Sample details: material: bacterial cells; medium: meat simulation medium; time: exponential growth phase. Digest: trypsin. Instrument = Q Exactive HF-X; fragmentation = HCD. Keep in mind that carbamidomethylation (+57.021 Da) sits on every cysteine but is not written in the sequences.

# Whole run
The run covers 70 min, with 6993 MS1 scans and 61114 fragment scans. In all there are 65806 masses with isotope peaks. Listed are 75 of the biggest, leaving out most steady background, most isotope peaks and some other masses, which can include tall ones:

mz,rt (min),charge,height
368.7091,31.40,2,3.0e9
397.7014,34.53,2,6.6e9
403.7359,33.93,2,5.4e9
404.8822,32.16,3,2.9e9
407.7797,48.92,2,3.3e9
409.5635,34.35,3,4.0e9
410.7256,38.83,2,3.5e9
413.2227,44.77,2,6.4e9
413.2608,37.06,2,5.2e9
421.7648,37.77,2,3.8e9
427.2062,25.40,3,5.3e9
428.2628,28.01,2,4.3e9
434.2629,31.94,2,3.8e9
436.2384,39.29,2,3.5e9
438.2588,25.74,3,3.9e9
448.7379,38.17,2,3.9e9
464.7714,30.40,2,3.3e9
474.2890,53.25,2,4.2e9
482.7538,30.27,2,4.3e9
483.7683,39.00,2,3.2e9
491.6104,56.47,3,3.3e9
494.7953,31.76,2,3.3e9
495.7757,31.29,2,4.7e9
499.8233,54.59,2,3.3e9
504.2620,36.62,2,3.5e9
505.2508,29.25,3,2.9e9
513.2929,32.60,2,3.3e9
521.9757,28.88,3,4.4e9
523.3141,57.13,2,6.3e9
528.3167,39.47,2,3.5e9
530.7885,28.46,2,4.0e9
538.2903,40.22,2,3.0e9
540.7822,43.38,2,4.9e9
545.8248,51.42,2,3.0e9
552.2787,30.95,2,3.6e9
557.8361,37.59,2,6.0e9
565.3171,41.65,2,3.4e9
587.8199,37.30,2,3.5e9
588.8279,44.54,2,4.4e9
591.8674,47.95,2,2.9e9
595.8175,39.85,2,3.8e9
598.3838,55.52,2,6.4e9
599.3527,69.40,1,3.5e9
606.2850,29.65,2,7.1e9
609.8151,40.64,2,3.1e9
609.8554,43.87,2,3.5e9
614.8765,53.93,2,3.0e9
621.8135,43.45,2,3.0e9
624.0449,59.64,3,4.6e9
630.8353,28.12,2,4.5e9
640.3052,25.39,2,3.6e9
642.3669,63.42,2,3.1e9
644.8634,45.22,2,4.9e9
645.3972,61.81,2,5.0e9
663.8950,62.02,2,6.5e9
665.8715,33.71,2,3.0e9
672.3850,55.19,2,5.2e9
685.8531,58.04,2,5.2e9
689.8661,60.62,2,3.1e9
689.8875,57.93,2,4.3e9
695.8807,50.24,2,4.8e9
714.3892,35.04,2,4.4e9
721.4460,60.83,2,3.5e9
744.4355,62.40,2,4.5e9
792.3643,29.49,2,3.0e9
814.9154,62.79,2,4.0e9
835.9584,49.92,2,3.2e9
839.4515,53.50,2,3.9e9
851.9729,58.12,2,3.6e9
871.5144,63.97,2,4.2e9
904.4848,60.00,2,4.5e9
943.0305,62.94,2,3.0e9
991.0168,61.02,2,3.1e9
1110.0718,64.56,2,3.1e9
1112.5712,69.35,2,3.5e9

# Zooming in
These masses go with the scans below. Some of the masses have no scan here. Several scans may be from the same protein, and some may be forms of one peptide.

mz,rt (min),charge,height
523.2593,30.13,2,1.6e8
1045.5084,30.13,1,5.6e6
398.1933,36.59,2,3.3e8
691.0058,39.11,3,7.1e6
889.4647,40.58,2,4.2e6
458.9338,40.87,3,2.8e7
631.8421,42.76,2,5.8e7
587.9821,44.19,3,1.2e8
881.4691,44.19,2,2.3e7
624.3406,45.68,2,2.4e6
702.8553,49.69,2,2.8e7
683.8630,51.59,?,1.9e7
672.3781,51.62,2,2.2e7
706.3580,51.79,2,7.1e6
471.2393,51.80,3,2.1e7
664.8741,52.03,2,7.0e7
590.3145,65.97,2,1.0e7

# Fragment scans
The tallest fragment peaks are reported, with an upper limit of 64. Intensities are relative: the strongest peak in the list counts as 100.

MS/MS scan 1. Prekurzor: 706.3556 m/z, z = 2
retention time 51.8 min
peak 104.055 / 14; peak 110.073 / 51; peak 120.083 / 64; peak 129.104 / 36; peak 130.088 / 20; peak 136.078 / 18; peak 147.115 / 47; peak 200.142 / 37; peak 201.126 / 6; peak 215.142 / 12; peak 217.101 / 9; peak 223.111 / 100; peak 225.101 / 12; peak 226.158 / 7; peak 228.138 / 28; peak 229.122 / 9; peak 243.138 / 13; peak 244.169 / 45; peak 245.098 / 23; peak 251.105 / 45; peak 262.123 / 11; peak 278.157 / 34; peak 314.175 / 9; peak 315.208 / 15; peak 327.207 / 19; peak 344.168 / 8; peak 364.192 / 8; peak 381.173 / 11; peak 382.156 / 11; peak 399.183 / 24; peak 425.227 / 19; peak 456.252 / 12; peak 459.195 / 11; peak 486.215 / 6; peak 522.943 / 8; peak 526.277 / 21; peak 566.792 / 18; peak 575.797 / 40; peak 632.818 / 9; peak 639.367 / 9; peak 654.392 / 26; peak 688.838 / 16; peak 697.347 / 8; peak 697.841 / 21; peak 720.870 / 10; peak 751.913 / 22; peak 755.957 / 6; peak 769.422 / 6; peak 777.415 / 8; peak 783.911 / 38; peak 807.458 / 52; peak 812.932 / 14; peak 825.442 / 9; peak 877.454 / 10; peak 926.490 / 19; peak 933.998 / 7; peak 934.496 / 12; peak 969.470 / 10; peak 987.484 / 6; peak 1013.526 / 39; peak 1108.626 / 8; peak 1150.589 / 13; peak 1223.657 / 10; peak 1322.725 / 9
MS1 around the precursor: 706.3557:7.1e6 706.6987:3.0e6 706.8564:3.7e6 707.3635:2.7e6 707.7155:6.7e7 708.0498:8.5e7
Best candidate: FNHSTWLTFMK (99%)
Ion assignments:
ion	m/z
imm. M	104.06
imm. H	110.07
imm. F	120.08
y1-H2O	129.10
y1-NH3	130.09
y1	147.12
internal LT	215.14
internal HS	225.10
b2-NH3	245.10
b2	262.12
y2	278.16
b3-H2O	381.17
b3-NH3	382.16
b3	399.18
y3	425.23
b4	486.22
y4	526.28
y9-H2O++	566.79
y9++	575.80
y10++	632.82
y5	639.37
p-H2O++	697.35
p-NH3++	697.84
y6	825.44
y7	926.49
b8-H2O	969.47
b8	987.48
y8	1013.53
y9	1150.59
Likely co-fragmented peptide: SYLEALNDGAWKDPEIAPK (3+), giving y2 244.17, b2 251.11, y3 315.21, b3 364.19, y6 654.39, y7 769.42

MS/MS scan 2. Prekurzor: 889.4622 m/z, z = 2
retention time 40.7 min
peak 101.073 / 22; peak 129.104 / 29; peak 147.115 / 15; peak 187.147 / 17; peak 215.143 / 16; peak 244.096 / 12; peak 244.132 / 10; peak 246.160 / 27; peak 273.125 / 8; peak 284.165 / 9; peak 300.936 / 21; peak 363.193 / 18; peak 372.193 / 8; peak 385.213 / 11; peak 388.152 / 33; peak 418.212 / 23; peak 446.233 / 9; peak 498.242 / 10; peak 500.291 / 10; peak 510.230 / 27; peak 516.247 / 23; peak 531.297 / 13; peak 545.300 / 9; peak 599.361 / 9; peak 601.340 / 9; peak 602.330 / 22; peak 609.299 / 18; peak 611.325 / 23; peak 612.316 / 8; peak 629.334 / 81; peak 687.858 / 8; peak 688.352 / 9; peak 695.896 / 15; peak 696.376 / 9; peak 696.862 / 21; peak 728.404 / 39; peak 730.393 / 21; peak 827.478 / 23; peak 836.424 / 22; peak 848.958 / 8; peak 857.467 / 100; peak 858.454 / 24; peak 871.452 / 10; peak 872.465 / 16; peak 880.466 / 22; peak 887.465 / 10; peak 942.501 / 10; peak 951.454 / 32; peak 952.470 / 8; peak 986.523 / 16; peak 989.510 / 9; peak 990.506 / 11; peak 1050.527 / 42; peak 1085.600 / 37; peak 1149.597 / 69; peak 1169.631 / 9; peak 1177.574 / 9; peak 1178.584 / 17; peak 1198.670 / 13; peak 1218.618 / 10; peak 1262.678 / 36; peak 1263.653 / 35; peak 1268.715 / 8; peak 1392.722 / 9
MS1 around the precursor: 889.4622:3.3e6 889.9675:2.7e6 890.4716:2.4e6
Best candidate: GSQDKIVVDNIVM(ox)SEK (90%)
Ion assignments:
ion	m/z
imm. Q	101.07
y1-H2O	129.10
y1	147.12
internal QD	244.10
internal DK	244.13
b3	273.13
y3	363.19
internal QDK	372.19
b4	388.15
y4-CH4SO	446.23
b5-H2O	498.24
y4	510.23
b5	516.25
y5-CH4SO	545.30
a6	601.34
y5	609.30
b6-H2O	611.33
b6	629.33
y12++	695.90
b7	728.40
b8	827.48
y7	836.42
p-CH4SO++	857.47
p-H2O++	880.47
b9	942.50
y8	951.45
y9-CH4SO	986.52
y9	1050.53
y10-CH4SO	1085.60
y10	1149.60
b11	1169.63
y11	1262.68
b12	1268.72

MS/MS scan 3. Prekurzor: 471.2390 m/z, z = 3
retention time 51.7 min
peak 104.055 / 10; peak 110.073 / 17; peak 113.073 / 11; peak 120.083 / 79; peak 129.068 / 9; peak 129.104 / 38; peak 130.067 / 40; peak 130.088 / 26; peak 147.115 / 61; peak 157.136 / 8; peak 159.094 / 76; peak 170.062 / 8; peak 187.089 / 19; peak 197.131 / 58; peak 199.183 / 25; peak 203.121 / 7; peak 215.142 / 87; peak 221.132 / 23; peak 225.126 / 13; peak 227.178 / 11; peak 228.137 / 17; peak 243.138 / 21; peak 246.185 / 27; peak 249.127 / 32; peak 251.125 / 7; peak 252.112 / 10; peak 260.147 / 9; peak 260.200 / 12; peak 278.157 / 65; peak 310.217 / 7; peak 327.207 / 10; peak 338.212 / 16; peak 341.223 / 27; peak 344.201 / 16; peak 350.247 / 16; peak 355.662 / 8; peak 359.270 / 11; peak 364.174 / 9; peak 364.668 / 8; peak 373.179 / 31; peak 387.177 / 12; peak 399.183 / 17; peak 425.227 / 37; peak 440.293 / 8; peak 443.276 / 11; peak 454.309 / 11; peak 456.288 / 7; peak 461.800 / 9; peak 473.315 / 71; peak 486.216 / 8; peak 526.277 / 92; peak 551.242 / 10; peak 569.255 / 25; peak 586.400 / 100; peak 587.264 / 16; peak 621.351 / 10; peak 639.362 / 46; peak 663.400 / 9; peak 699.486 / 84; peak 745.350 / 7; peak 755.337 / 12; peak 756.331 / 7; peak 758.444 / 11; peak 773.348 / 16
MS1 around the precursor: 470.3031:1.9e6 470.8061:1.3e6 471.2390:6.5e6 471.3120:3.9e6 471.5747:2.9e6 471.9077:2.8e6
The same neutral mass as scan 1, in a different charge state and at about the same time. Recurring here: scan 1's b3, b4, y1, y2, y3, y4 and y5.
Best candidate: FNHSTWLTFMK (99%)
Ion assignments:
ion	m/z
imm. M	104.06
imm. H	110.07
imm. F	120.08
y1-H2O	129.10
y1-NH3	130.09
y1	147.12
imm. W	159.09
y2-H2O	260.15
y2	278.16
b6++	387.18
b3	399.18
y3	425.23
b4	486.22
y4	526.28
b5-H2O	569.26
b5	587.26
y5-H2O	621.35
y5	639.36
a6	745.35
b6-H2O	755.34
b6	773.35

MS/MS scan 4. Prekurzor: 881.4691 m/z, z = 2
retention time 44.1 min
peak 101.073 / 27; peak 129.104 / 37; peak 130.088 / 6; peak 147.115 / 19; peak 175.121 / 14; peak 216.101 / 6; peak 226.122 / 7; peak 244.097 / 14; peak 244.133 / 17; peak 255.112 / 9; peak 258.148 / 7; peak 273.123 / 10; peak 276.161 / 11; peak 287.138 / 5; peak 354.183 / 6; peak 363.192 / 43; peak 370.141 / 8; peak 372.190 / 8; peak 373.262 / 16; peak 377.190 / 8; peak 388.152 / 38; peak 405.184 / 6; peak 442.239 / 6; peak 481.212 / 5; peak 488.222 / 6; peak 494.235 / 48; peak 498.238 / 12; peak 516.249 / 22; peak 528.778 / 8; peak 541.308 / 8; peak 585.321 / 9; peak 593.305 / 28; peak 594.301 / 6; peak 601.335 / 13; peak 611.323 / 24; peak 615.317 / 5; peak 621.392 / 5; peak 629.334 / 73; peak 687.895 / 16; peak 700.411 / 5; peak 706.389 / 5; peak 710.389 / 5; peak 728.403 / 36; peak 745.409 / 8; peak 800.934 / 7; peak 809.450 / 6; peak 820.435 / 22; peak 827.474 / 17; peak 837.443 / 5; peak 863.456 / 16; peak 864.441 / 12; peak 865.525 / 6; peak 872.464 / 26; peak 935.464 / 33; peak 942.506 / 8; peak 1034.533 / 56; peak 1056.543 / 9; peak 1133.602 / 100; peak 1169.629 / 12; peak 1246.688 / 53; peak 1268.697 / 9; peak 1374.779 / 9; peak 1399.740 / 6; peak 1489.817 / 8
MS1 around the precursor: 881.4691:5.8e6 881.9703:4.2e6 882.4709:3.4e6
Against scan 2, this peptide measures about 15.99 Da lighter. The peaks in common include scan 2's b6, b7, b8, b9, b11, b12, y1 and y3. Moved by the same mass: scan 2's y4 to 494.24, y5 to 593.31, y7 to 820.44, y8 to 935.46, y9 to 1034.53.
Best candidate: GSQDKIVVDNIVMSEK (99%)
Ion assignments:
ion	m/z
imm. Q	101.07
y1-H2O	129.10
y1-NH3	130.09
y1	147.12
internal SQ	216.10
internal QD	244.10
internal DK	244.13
b3-H2O	255.11
y2-H2O	258.15
b3	273.12
y2	276.16
y3	363.19
b4-H2O	370.14
internal QDK	372.19
b4	388.15
internal VDNI	442.24
y4	494.24
b5-H2O	498.24
b5	516.25
b10++	528.78
b11++	585.32
y5	593.31
a6	601.34
b6-H2O	611.32
b6	629.33
y12++	687.90
a7	700.41
y6	706.39
b7-H2O	710.39
b7	728.40
y13++	745.41
y14-NH3++	800.93
y7	820.44
b8	827.47
p-H2O++	872.46
y8	935.46
b9	942.51
y9	1034.53
b10	1056.54
y10	1133.60
b11	1169.63
y11	1246.69
b12	1268.70
y12	1374.78
b13	1399.74
y13	1489.82

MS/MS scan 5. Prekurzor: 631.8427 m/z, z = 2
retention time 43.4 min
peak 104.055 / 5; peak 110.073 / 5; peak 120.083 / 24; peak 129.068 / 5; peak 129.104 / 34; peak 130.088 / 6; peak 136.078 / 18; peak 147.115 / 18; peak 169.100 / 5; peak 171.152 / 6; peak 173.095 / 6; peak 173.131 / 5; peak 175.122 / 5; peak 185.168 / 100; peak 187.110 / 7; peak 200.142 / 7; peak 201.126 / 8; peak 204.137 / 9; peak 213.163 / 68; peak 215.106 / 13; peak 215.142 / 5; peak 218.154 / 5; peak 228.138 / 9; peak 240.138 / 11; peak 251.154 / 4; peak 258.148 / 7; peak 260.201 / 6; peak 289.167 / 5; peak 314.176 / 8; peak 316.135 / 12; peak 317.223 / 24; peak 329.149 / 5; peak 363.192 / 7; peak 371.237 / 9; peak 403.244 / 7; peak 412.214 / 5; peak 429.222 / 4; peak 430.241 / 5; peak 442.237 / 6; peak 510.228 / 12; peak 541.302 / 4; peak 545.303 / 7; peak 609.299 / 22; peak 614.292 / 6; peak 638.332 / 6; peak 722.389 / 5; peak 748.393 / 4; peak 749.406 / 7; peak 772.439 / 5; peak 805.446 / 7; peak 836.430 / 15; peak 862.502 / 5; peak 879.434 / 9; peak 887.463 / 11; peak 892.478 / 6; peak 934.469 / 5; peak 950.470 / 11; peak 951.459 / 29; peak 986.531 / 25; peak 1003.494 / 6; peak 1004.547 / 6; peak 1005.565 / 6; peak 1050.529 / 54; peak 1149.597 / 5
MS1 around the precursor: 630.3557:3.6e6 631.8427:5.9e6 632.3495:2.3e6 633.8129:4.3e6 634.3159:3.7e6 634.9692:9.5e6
Compared with scan 2, this peptide measures about 515.24 Da lighter. Shared peaks include that scan's y1, y3, y4, y5, y7, y8, y9 and y10. Shifted by that mass: scan 2's b7 to 213.16 (b2 here).
Best candidate: IVVDNIVM(ox)SEK (90%)
Ion assignments:
ion	m/z
imm. M	104.06
y1-H2O	129.10
y1-NH3	130.09
y1	147.12
a2	185.17
internal VD-CO	187.11
internal NI-CO	200.14
b2	213.16
internal VD	215.11
internal NI	228.14
y2-H2O	258.15
internal VVD	314.18
internal VDN	329.15
y3	363.19
internal VDNI	442.24
y4	510.23
b5	541.30
y5-CH4SO	545.30
y5	609.30
y6	722.39
y7	836.43
y8-CH4SO	887.46
y8	951.46
y9-CH4SO	986.53
y9	1050.53
y10	1149.60

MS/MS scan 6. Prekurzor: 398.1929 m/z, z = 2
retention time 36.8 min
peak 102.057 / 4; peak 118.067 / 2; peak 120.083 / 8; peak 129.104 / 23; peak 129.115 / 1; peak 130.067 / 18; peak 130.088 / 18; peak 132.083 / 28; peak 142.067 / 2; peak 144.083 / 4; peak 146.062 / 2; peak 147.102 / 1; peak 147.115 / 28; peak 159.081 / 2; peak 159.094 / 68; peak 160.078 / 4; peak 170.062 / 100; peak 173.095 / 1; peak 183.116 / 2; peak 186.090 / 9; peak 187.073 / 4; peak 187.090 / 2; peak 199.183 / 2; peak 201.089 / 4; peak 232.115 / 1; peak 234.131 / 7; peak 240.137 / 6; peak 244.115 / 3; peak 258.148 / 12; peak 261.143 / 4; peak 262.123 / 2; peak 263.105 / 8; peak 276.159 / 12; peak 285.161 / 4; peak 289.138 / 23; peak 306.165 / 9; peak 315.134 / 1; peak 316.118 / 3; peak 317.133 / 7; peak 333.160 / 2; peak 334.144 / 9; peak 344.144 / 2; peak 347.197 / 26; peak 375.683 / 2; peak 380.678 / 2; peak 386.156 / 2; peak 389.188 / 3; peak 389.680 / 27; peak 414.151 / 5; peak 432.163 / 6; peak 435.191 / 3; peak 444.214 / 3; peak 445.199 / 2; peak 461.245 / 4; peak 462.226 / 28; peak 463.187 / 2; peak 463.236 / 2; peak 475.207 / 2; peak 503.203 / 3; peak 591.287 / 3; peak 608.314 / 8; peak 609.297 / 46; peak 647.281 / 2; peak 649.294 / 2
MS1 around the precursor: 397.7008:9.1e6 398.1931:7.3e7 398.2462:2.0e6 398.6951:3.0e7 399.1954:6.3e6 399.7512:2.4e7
Best candidate: unidentified

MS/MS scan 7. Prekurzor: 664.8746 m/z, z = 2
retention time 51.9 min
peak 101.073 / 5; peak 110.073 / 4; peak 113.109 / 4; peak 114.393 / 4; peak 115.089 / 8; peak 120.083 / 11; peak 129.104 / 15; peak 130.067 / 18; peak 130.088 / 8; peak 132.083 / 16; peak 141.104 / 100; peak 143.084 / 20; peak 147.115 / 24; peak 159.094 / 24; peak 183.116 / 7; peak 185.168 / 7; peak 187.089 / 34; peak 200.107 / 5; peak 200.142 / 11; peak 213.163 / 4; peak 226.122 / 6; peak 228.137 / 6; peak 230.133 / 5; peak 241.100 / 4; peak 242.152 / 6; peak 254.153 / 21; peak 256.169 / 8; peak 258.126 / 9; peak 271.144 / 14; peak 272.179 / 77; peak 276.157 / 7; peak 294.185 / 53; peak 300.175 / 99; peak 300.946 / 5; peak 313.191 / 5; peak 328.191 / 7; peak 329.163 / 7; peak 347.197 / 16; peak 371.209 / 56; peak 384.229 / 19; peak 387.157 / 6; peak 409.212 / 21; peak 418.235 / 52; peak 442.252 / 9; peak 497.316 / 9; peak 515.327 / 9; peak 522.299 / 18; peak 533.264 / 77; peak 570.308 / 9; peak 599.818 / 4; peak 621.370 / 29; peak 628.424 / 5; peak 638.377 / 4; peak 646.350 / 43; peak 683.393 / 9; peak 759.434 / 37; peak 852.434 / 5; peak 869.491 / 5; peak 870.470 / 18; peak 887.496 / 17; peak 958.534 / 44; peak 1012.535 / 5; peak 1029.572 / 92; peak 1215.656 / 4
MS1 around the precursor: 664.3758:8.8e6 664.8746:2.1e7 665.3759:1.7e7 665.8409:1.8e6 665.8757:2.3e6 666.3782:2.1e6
Best candidate: LWAAQLIN(deam)AAEK (99%)
Ion assignments:
ion	m/z
imm. Q	101.07
internal AA-CO	115.09
y1-H2O	129.10
y1-NH3	130.09
internal AA	143.08
y1	147.12
imm. W	159.09
internal AQ	200.11
internal WA-CO	230.13
internal QL	242.15
internal WA	258.13
internal AAQ	271.14
a2	272.18
y2	276.16
b2	300.18
internal AQL	313.19
internal WAA	329.16
y3	347.20
b3	371.21
internal AAQL	384.23
internal N(deam)AAE	387.16
y4	418.24
b4	442.25
y5	533.26
b5	570.31
y11-NH3++	599.82
y6	646.35
b6	683.39
y7	759.43
y8-H2O	869.49
y8-NH3	870.47
y8	887.50
y9	958.53
y10	1029.57
y11	1215.66

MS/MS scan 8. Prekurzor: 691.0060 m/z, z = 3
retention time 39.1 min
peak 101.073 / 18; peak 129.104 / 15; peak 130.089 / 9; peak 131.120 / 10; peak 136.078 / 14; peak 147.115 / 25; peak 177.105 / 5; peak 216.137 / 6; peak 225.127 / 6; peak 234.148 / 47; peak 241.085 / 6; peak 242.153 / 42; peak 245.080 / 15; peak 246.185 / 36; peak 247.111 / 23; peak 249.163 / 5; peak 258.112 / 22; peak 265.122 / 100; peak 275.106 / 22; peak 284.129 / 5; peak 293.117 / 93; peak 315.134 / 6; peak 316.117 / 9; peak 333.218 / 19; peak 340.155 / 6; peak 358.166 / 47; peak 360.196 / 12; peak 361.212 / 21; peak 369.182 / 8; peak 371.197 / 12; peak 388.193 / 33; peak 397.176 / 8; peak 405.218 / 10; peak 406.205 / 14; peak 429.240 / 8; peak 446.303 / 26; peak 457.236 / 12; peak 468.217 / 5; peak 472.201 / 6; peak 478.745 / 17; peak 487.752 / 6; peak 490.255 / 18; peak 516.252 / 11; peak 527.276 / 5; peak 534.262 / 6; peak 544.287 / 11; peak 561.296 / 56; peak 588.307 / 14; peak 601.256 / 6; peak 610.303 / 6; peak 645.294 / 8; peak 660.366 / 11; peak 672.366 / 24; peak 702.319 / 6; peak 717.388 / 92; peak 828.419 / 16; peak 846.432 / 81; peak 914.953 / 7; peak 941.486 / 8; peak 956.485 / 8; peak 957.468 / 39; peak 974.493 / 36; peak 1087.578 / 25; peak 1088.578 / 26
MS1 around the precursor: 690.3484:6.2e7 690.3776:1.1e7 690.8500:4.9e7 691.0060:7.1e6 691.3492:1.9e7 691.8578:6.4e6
Best candidate: none found

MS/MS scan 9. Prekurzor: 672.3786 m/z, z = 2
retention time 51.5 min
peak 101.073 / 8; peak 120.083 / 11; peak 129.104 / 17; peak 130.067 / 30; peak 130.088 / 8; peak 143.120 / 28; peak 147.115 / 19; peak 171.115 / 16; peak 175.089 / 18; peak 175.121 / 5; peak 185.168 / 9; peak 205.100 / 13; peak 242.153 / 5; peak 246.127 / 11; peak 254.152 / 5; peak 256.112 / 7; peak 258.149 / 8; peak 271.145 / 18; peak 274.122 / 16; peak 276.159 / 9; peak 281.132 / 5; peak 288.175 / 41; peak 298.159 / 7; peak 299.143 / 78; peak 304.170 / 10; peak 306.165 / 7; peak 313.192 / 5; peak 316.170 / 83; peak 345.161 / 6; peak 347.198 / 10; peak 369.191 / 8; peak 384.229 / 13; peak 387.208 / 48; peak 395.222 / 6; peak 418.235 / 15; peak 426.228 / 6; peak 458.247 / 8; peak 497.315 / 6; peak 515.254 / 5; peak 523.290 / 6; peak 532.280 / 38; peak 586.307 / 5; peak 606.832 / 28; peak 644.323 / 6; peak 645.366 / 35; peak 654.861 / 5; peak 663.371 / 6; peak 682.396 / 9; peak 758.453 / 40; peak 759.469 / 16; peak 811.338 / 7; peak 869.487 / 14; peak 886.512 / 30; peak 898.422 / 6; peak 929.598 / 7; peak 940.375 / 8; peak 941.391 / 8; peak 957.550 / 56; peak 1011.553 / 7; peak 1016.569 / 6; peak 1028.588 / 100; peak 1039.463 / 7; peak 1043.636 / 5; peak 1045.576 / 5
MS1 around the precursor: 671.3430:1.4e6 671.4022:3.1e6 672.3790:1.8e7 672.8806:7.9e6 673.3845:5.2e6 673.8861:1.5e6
Against scan 7, this peptide measures about 15.01 Da heavier. Recurring here: that scan's y1, y2, y3 and y4.
Best candidate: LW(ox)AAQLINAAEK (75%); alternatively something else (25%)
Ion assignments:
ion	m/z
imm. Q	101.07
y1-H2O	129.10
y1-NH3	130.09
y1	147.12
internal QL	242.15
internal W(ox)A-CO	246.13
y2-H2O	258.15
internal AAQ	271.15
internal W(ox)A	274.12
y2	276.16
a2	288.18
b2-H2O	298.16
internal AQL	313.19
b2	316.17
internal W(ox)AA	345.16
y3	347.20
internal AAQL	384.23
b3	387.21
y4	418.24
b4	458.25
y5-NH3	515.25
y5	532.28
b5	586.31
y11-H2O++	606.83
y6	645.37
p-H2O++	663.37
y7	758.45
y8-NH3	869.49
y8	886.51
y9	957.55
y10-NH3	1011.55
y10	1028.59

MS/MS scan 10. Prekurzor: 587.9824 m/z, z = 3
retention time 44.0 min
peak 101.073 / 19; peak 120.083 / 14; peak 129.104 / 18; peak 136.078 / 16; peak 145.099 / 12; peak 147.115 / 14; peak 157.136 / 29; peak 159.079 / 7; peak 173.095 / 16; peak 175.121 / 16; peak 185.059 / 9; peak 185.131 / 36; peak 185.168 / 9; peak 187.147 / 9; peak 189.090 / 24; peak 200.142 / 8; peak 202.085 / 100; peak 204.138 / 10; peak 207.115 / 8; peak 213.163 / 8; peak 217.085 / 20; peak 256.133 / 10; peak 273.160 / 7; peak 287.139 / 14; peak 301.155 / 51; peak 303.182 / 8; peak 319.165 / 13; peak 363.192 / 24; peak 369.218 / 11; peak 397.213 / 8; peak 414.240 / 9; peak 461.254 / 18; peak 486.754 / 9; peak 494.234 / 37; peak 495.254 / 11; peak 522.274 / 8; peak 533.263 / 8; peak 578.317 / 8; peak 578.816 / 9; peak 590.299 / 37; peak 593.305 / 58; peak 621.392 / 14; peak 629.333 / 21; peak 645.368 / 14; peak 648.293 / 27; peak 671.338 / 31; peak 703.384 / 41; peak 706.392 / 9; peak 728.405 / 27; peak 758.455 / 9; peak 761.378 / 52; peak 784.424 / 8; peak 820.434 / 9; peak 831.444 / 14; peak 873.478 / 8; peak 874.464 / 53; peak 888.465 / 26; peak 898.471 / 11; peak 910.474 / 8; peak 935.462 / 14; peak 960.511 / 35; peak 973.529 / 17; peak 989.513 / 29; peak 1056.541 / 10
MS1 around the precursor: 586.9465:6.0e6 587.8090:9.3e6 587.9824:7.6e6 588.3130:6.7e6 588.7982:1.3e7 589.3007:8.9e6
The same neutral mass as scan 4, at another charge and at about the same time. The peaks in common include scan 4's b10, y1, y3, y4, y5, y6, y7 and y8.
Best candidate: GSQDKIVVDNIVMSEK (99%)
Ion assignments:
ion	m/z
imm. Q	101.07
y1-H2O	129.10
y1	147.12
y3-H2O++	173.10
y3	363.19
b8++	414.24
y4	494.23
y5	593.31
b6	629.33
y6	706.39
b7	728.41
y7	820.43
y8	935.46
b10	1056.54

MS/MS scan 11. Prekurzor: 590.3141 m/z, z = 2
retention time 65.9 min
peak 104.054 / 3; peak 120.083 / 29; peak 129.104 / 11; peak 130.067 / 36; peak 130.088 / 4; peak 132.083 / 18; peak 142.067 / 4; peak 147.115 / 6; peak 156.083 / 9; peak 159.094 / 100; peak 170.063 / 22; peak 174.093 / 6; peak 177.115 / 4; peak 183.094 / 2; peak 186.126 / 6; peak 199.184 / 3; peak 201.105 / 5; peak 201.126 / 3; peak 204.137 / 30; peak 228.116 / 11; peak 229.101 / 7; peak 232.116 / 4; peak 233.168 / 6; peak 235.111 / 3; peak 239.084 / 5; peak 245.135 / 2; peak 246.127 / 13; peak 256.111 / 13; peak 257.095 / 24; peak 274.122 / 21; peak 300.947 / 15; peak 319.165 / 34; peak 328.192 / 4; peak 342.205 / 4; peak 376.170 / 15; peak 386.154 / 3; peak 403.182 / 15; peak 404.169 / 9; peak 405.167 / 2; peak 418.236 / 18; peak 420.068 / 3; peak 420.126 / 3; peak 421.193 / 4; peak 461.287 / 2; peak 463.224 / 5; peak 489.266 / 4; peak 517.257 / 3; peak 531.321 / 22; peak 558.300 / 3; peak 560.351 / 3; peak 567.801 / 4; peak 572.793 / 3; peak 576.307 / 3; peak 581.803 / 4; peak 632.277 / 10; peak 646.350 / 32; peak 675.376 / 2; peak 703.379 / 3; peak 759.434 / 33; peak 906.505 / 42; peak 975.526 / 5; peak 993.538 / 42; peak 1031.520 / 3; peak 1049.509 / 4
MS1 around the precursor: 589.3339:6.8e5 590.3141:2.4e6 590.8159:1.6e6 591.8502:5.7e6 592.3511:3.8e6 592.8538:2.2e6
Best candidate: WSFLDLVDGK (99%)
Ion assignments:
ion	m/z
imm. F	120.08
y1-H2O	129.10
y1-NH3	130.09
y1	147.12
imm. W	159.09
y2-H2O	186.13
y2	204.14
internal SF	235.11
a2	246.13
b2-H2O	256.11
b2	274.12
y3	319.17
internal DLV	328.19
internal LDL	342.21
b3-H2O	403.18
y4	418.24
b3	421.19
internal SFLD	463.22
y5	531.32
p-NH3++	581.80
y6	646.35
y7	759.43
y8	906.51
y9-H2O	975.53
y9	993.54

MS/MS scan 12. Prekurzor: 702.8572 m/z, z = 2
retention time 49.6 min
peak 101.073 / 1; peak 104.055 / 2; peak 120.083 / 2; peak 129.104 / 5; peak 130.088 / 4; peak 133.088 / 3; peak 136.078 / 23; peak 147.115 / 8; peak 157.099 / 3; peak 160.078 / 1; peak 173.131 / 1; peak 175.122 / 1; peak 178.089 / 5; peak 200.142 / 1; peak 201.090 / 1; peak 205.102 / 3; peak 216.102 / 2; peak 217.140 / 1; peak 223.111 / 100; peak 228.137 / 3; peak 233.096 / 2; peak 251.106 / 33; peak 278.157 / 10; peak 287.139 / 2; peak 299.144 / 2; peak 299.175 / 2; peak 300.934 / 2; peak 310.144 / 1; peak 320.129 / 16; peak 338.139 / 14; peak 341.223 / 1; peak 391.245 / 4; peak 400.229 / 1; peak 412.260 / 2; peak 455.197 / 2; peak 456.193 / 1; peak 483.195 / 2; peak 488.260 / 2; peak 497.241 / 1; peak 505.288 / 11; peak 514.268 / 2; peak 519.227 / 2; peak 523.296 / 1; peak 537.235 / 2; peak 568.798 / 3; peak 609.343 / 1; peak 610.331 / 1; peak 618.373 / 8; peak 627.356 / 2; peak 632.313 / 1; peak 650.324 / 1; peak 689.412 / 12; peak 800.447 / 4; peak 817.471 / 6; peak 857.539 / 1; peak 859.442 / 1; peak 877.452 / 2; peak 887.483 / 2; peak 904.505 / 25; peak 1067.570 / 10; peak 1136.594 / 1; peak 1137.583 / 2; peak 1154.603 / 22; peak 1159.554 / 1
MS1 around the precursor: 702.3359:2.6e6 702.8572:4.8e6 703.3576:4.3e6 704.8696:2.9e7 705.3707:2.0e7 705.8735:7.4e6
Best candidate: SYSYSQALNIMK (99%)
Ion assignments:
ion	m/z
imm. Q	101.07
imm. M	104.06
y1-H2O	129.10
y1-NH3	130.09
imm. Y	136.08
y1	147.12
internal LN-CO	200.14
internal SQ	216.10
a2	223.11
internal LN	228.14
b2-H2O	233.10
b2	251.11
y2	278.16
internal SQA	287.14
internal ALN	299.18
a3	310.14
b3-H2O	320.13
b3	338.14
internal LNI	341.22
y3	391.25
internal ALNI	412.26
b4-H2O	483.20
y4-NH3	488.26
y4	505.29
y10-H2O++	568.80
y5	618.37
y6	689.41
y7-NH3	800.45
y7	817.47
y8-NH3	887.48
y8	904.51
y9	1067.57
y10-H2O	1136.59
y10-NH3	1137.58
y10	1154.60

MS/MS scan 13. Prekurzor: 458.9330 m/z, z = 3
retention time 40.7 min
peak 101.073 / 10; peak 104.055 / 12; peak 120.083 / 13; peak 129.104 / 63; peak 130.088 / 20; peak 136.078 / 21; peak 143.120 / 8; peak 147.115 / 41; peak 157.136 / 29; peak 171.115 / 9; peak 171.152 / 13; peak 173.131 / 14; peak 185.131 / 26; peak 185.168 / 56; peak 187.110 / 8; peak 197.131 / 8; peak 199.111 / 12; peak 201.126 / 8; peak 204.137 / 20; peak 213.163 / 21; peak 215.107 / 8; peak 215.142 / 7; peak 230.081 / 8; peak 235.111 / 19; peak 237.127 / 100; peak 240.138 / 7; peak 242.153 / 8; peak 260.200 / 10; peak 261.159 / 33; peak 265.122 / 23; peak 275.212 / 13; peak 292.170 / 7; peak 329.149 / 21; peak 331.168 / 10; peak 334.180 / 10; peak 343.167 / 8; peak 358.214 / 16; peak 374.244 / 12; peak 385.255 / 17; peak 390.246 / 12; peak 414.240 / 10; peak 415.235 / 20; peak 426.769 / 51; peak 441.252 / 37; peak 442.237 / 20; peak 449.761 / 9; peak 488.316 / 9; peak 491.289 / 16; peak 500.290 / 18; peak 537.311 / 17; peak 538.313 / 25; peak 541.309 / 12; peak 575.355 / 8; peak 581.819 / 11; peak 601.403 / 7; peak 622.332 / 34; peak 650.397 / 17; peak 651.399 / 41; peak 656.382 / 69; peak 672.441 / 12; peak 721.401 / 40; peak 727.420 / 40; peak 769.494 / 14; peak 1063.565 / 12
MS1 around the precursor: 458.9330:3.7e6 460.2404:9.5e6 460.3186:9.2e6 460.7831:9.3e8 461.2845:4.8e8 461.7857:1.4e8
Against scan 5, this peptide measures about 112.11 Da heavier. Recurring here: that scan's b2, b5 and y1. Moved by the same mass: that scan's y4 to 622.33 (y5 here), y5 to 721.40 (y6 here), y8 to 1063.57 (y9 here).
Best candidate: IVVDNIVMSEKK (99%)
Ion assignments:
ion	m/z
imm. M	104.06
y1-H2O	129.10
y1-NH3	130.09
y1	147.12
a2	185.17
b2	213.16
y2	275.21
internal VDN	329.15
internal DNI	343.17
internal VDNI	442.24
y4	491.29
b5	541.31
y10++	581.82
y5	622.33
y6	721.40
y9	1063.57

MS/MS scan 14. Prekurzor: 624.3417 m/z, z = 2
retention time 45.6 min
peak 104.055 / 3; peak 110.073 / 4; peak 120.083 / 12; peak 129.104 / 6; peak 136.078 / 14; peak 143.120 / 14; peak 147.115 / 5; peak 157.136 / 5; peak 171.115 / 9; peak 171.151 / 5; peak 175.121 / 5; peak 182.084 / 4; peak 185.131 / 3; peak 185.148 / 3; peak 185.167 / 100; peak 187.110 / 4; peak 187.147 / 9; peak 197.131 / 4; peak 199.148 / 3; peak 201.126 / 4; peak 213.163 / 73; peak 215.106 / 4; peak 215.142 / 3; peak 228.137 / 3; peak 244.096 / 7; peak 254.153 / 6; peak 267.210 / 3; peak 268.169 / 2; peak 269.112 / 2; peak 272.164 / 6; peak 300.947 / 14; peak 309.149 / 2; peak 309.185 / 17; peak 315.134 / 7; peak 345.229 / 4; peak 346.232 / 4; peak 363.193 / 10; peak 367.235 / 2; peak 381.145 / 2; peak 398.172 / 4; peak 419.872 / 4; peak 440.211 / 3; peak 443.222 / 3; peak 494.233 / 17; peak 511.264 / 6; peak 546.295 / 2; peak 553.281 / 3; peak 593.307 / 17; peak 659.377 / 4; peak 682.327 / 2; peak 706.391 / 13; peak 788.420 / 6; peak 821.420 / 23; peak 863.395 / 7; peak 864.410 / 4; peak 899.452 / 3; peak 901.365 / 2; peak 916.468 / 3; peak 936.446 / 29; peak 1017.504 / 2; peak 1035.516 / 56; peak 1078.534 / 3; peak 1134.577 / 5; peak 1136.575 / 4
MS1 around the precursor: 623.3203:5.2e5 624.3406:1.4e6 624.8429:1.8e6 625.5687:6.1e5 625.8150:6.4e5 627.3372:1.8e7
Against scan 5, this peptide measures about 15.00 Da lighter. The peaks in common include that scan's b2, y1 and y3. Moved by the same mass: that scan's y7 to 821.42, y8 to 936.45, y9 to 1035.52, y10 to 1134.58.
Best candidate: IVVDN(deam)IVMSEK (99%)
Ion assignments:
ion	m/z
imm. M	104.06
y1-H2O	129.10
y1	147.12
internal VV-CO	171.15
a2	185.17
internal VD-CO	187.11
internal VV	199.15
b2	213.16
internal VD	215.11
y3	363.19
internal VDN(deam)I	443.22
y4	494.23
y5	593.31
y6	706.39
y7	821.42
y8	936.45
y9-H2O	1017.50
y9	1035.52
y10	1134.58

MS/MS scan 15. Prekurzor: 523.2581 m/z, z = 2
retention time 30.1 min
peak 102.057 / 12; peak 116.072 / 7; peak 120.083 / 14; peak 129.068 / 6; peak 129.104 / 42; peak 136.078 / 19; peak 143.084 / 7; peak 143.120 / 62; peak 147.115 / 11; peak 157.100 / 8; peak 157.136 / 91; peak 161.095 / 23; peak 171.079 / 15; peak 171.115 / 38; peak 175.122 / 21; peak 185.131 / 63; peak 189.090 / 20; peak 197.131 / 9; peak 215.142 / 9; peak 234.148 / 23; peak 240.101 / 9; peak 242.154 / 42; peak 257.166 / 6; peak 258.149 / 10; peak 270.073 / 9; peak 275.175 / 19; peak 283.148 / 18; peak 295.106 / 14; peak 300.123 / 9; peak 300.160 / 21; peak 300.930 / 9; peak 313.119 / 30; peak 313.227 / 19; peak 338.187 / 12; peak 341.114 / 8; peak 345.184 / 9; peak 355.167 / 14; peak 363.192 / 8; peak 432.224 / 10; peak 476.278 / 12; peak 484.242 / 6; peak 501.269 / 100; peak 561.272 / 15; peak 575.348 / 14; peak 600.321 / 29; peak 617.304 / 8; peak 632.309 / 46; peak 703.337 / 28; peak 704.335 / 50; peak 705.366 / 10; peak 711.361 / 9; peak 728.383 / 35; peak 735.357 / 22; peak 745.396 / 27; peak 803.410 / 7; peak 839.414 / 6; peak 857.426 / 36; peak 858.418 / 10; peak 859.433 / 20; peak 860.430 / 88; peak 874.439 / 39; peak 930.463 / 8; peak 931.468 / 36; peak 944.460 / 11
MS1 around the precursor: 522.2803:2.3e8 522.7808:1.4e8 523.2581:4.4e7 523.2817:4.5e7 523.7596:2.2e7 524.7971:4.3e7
Best candidate: TSEQVYYR (99%)
Ion assignments:
ion	m/z
imm. E	102.06
imm. Y	136.08
a2	161.10
b2-H2O	171.08
y1	175.12
b2	189.09
b3-H2O	300.12
y2	338.19
y4	600.32
y5-NH3	711.36
y5	728.38
y6-H2O	839.41
y6	857.43
y7	944.46
Likely co-fragmented peptide: AVEIAEQER (2+), giving b2 171.12, b3 300.16, y3 432.22, y4 561.27, y5 632.31, y6 745.40, y7 874.44

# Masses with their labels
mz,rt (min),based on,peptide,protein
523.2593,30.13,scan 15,TSEQVYYR,DUF975 domain-containing protein (A0A2R8A1M5)
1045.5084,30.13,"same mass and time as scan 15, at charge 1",TSEQVYYR,DUF975 domain-containing protein (A0A2R8A1M5)
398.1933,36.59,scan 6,unassigned,-
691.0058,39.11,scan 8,unassigned,-
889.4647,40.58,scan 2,GSQDKIVVDNIVM(ox)SEK,FMN-binding protein (A0AAW8RBX1)
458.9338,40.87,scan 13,IVVDNIVMSEKK,FMN-binding protein (A0AAW8RBX1)
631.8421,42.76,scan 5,IVVDNIVM(ox)SEK,FMN-binding protein (A0AAW8RBX1)
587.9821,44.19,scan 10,GSQDKIVVDNIVMSEK,FMN-binding protein (A0AAW8RBX1)
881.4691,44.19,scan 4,GSQDKIVVDNIVMSEK,FMN-binding protein (A0AAW8RBX1)
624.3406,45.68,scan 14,IVVDN(deam)IVMSEK,FMN-binding protein (A0AAW8RBX1)
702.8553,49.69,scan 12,SYSYSQALNIMK,DUF975 domain-containing protein (A0A2R8A1M5)
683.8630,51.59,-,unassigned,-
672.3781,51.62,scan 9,LW(ox)AAQLINAAEK (uncertain),"FMN-binding protein (A0AAW8RBX1), if the peptide is right"
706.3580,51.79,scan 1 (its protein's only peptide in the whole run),FNHSTWLTFMK,mod (rests on one peptide)
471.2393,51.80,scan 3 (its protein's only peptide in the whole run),FNHSTWLTFMK,mod (rests on one peptide)
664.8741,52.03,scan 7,LWAAQLIN(deam)AAEK,FMN-binding protein (A0AAW8RBX1)
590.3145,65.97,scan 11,WSFLDLVDGK,DUF975 domain-containing protein (A0A2R8A1M5)

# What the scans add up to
- Scans 2, 4, 5, 7, 10, 13 and 14: 4 peptides of FMN-binding protein (MX635_08755, A0AAW8RBX1). These scans cover residues 283-311 of its 311 residues. Scan 9 may belong here too.
- Scans 11, 12 and 15: 3 peptides of DUF975 domain-containing protein (CKN69_12525, A0A2R8A1M5). These scans cover residues 99-108, 152-163 and 252-259 of its 268 residues.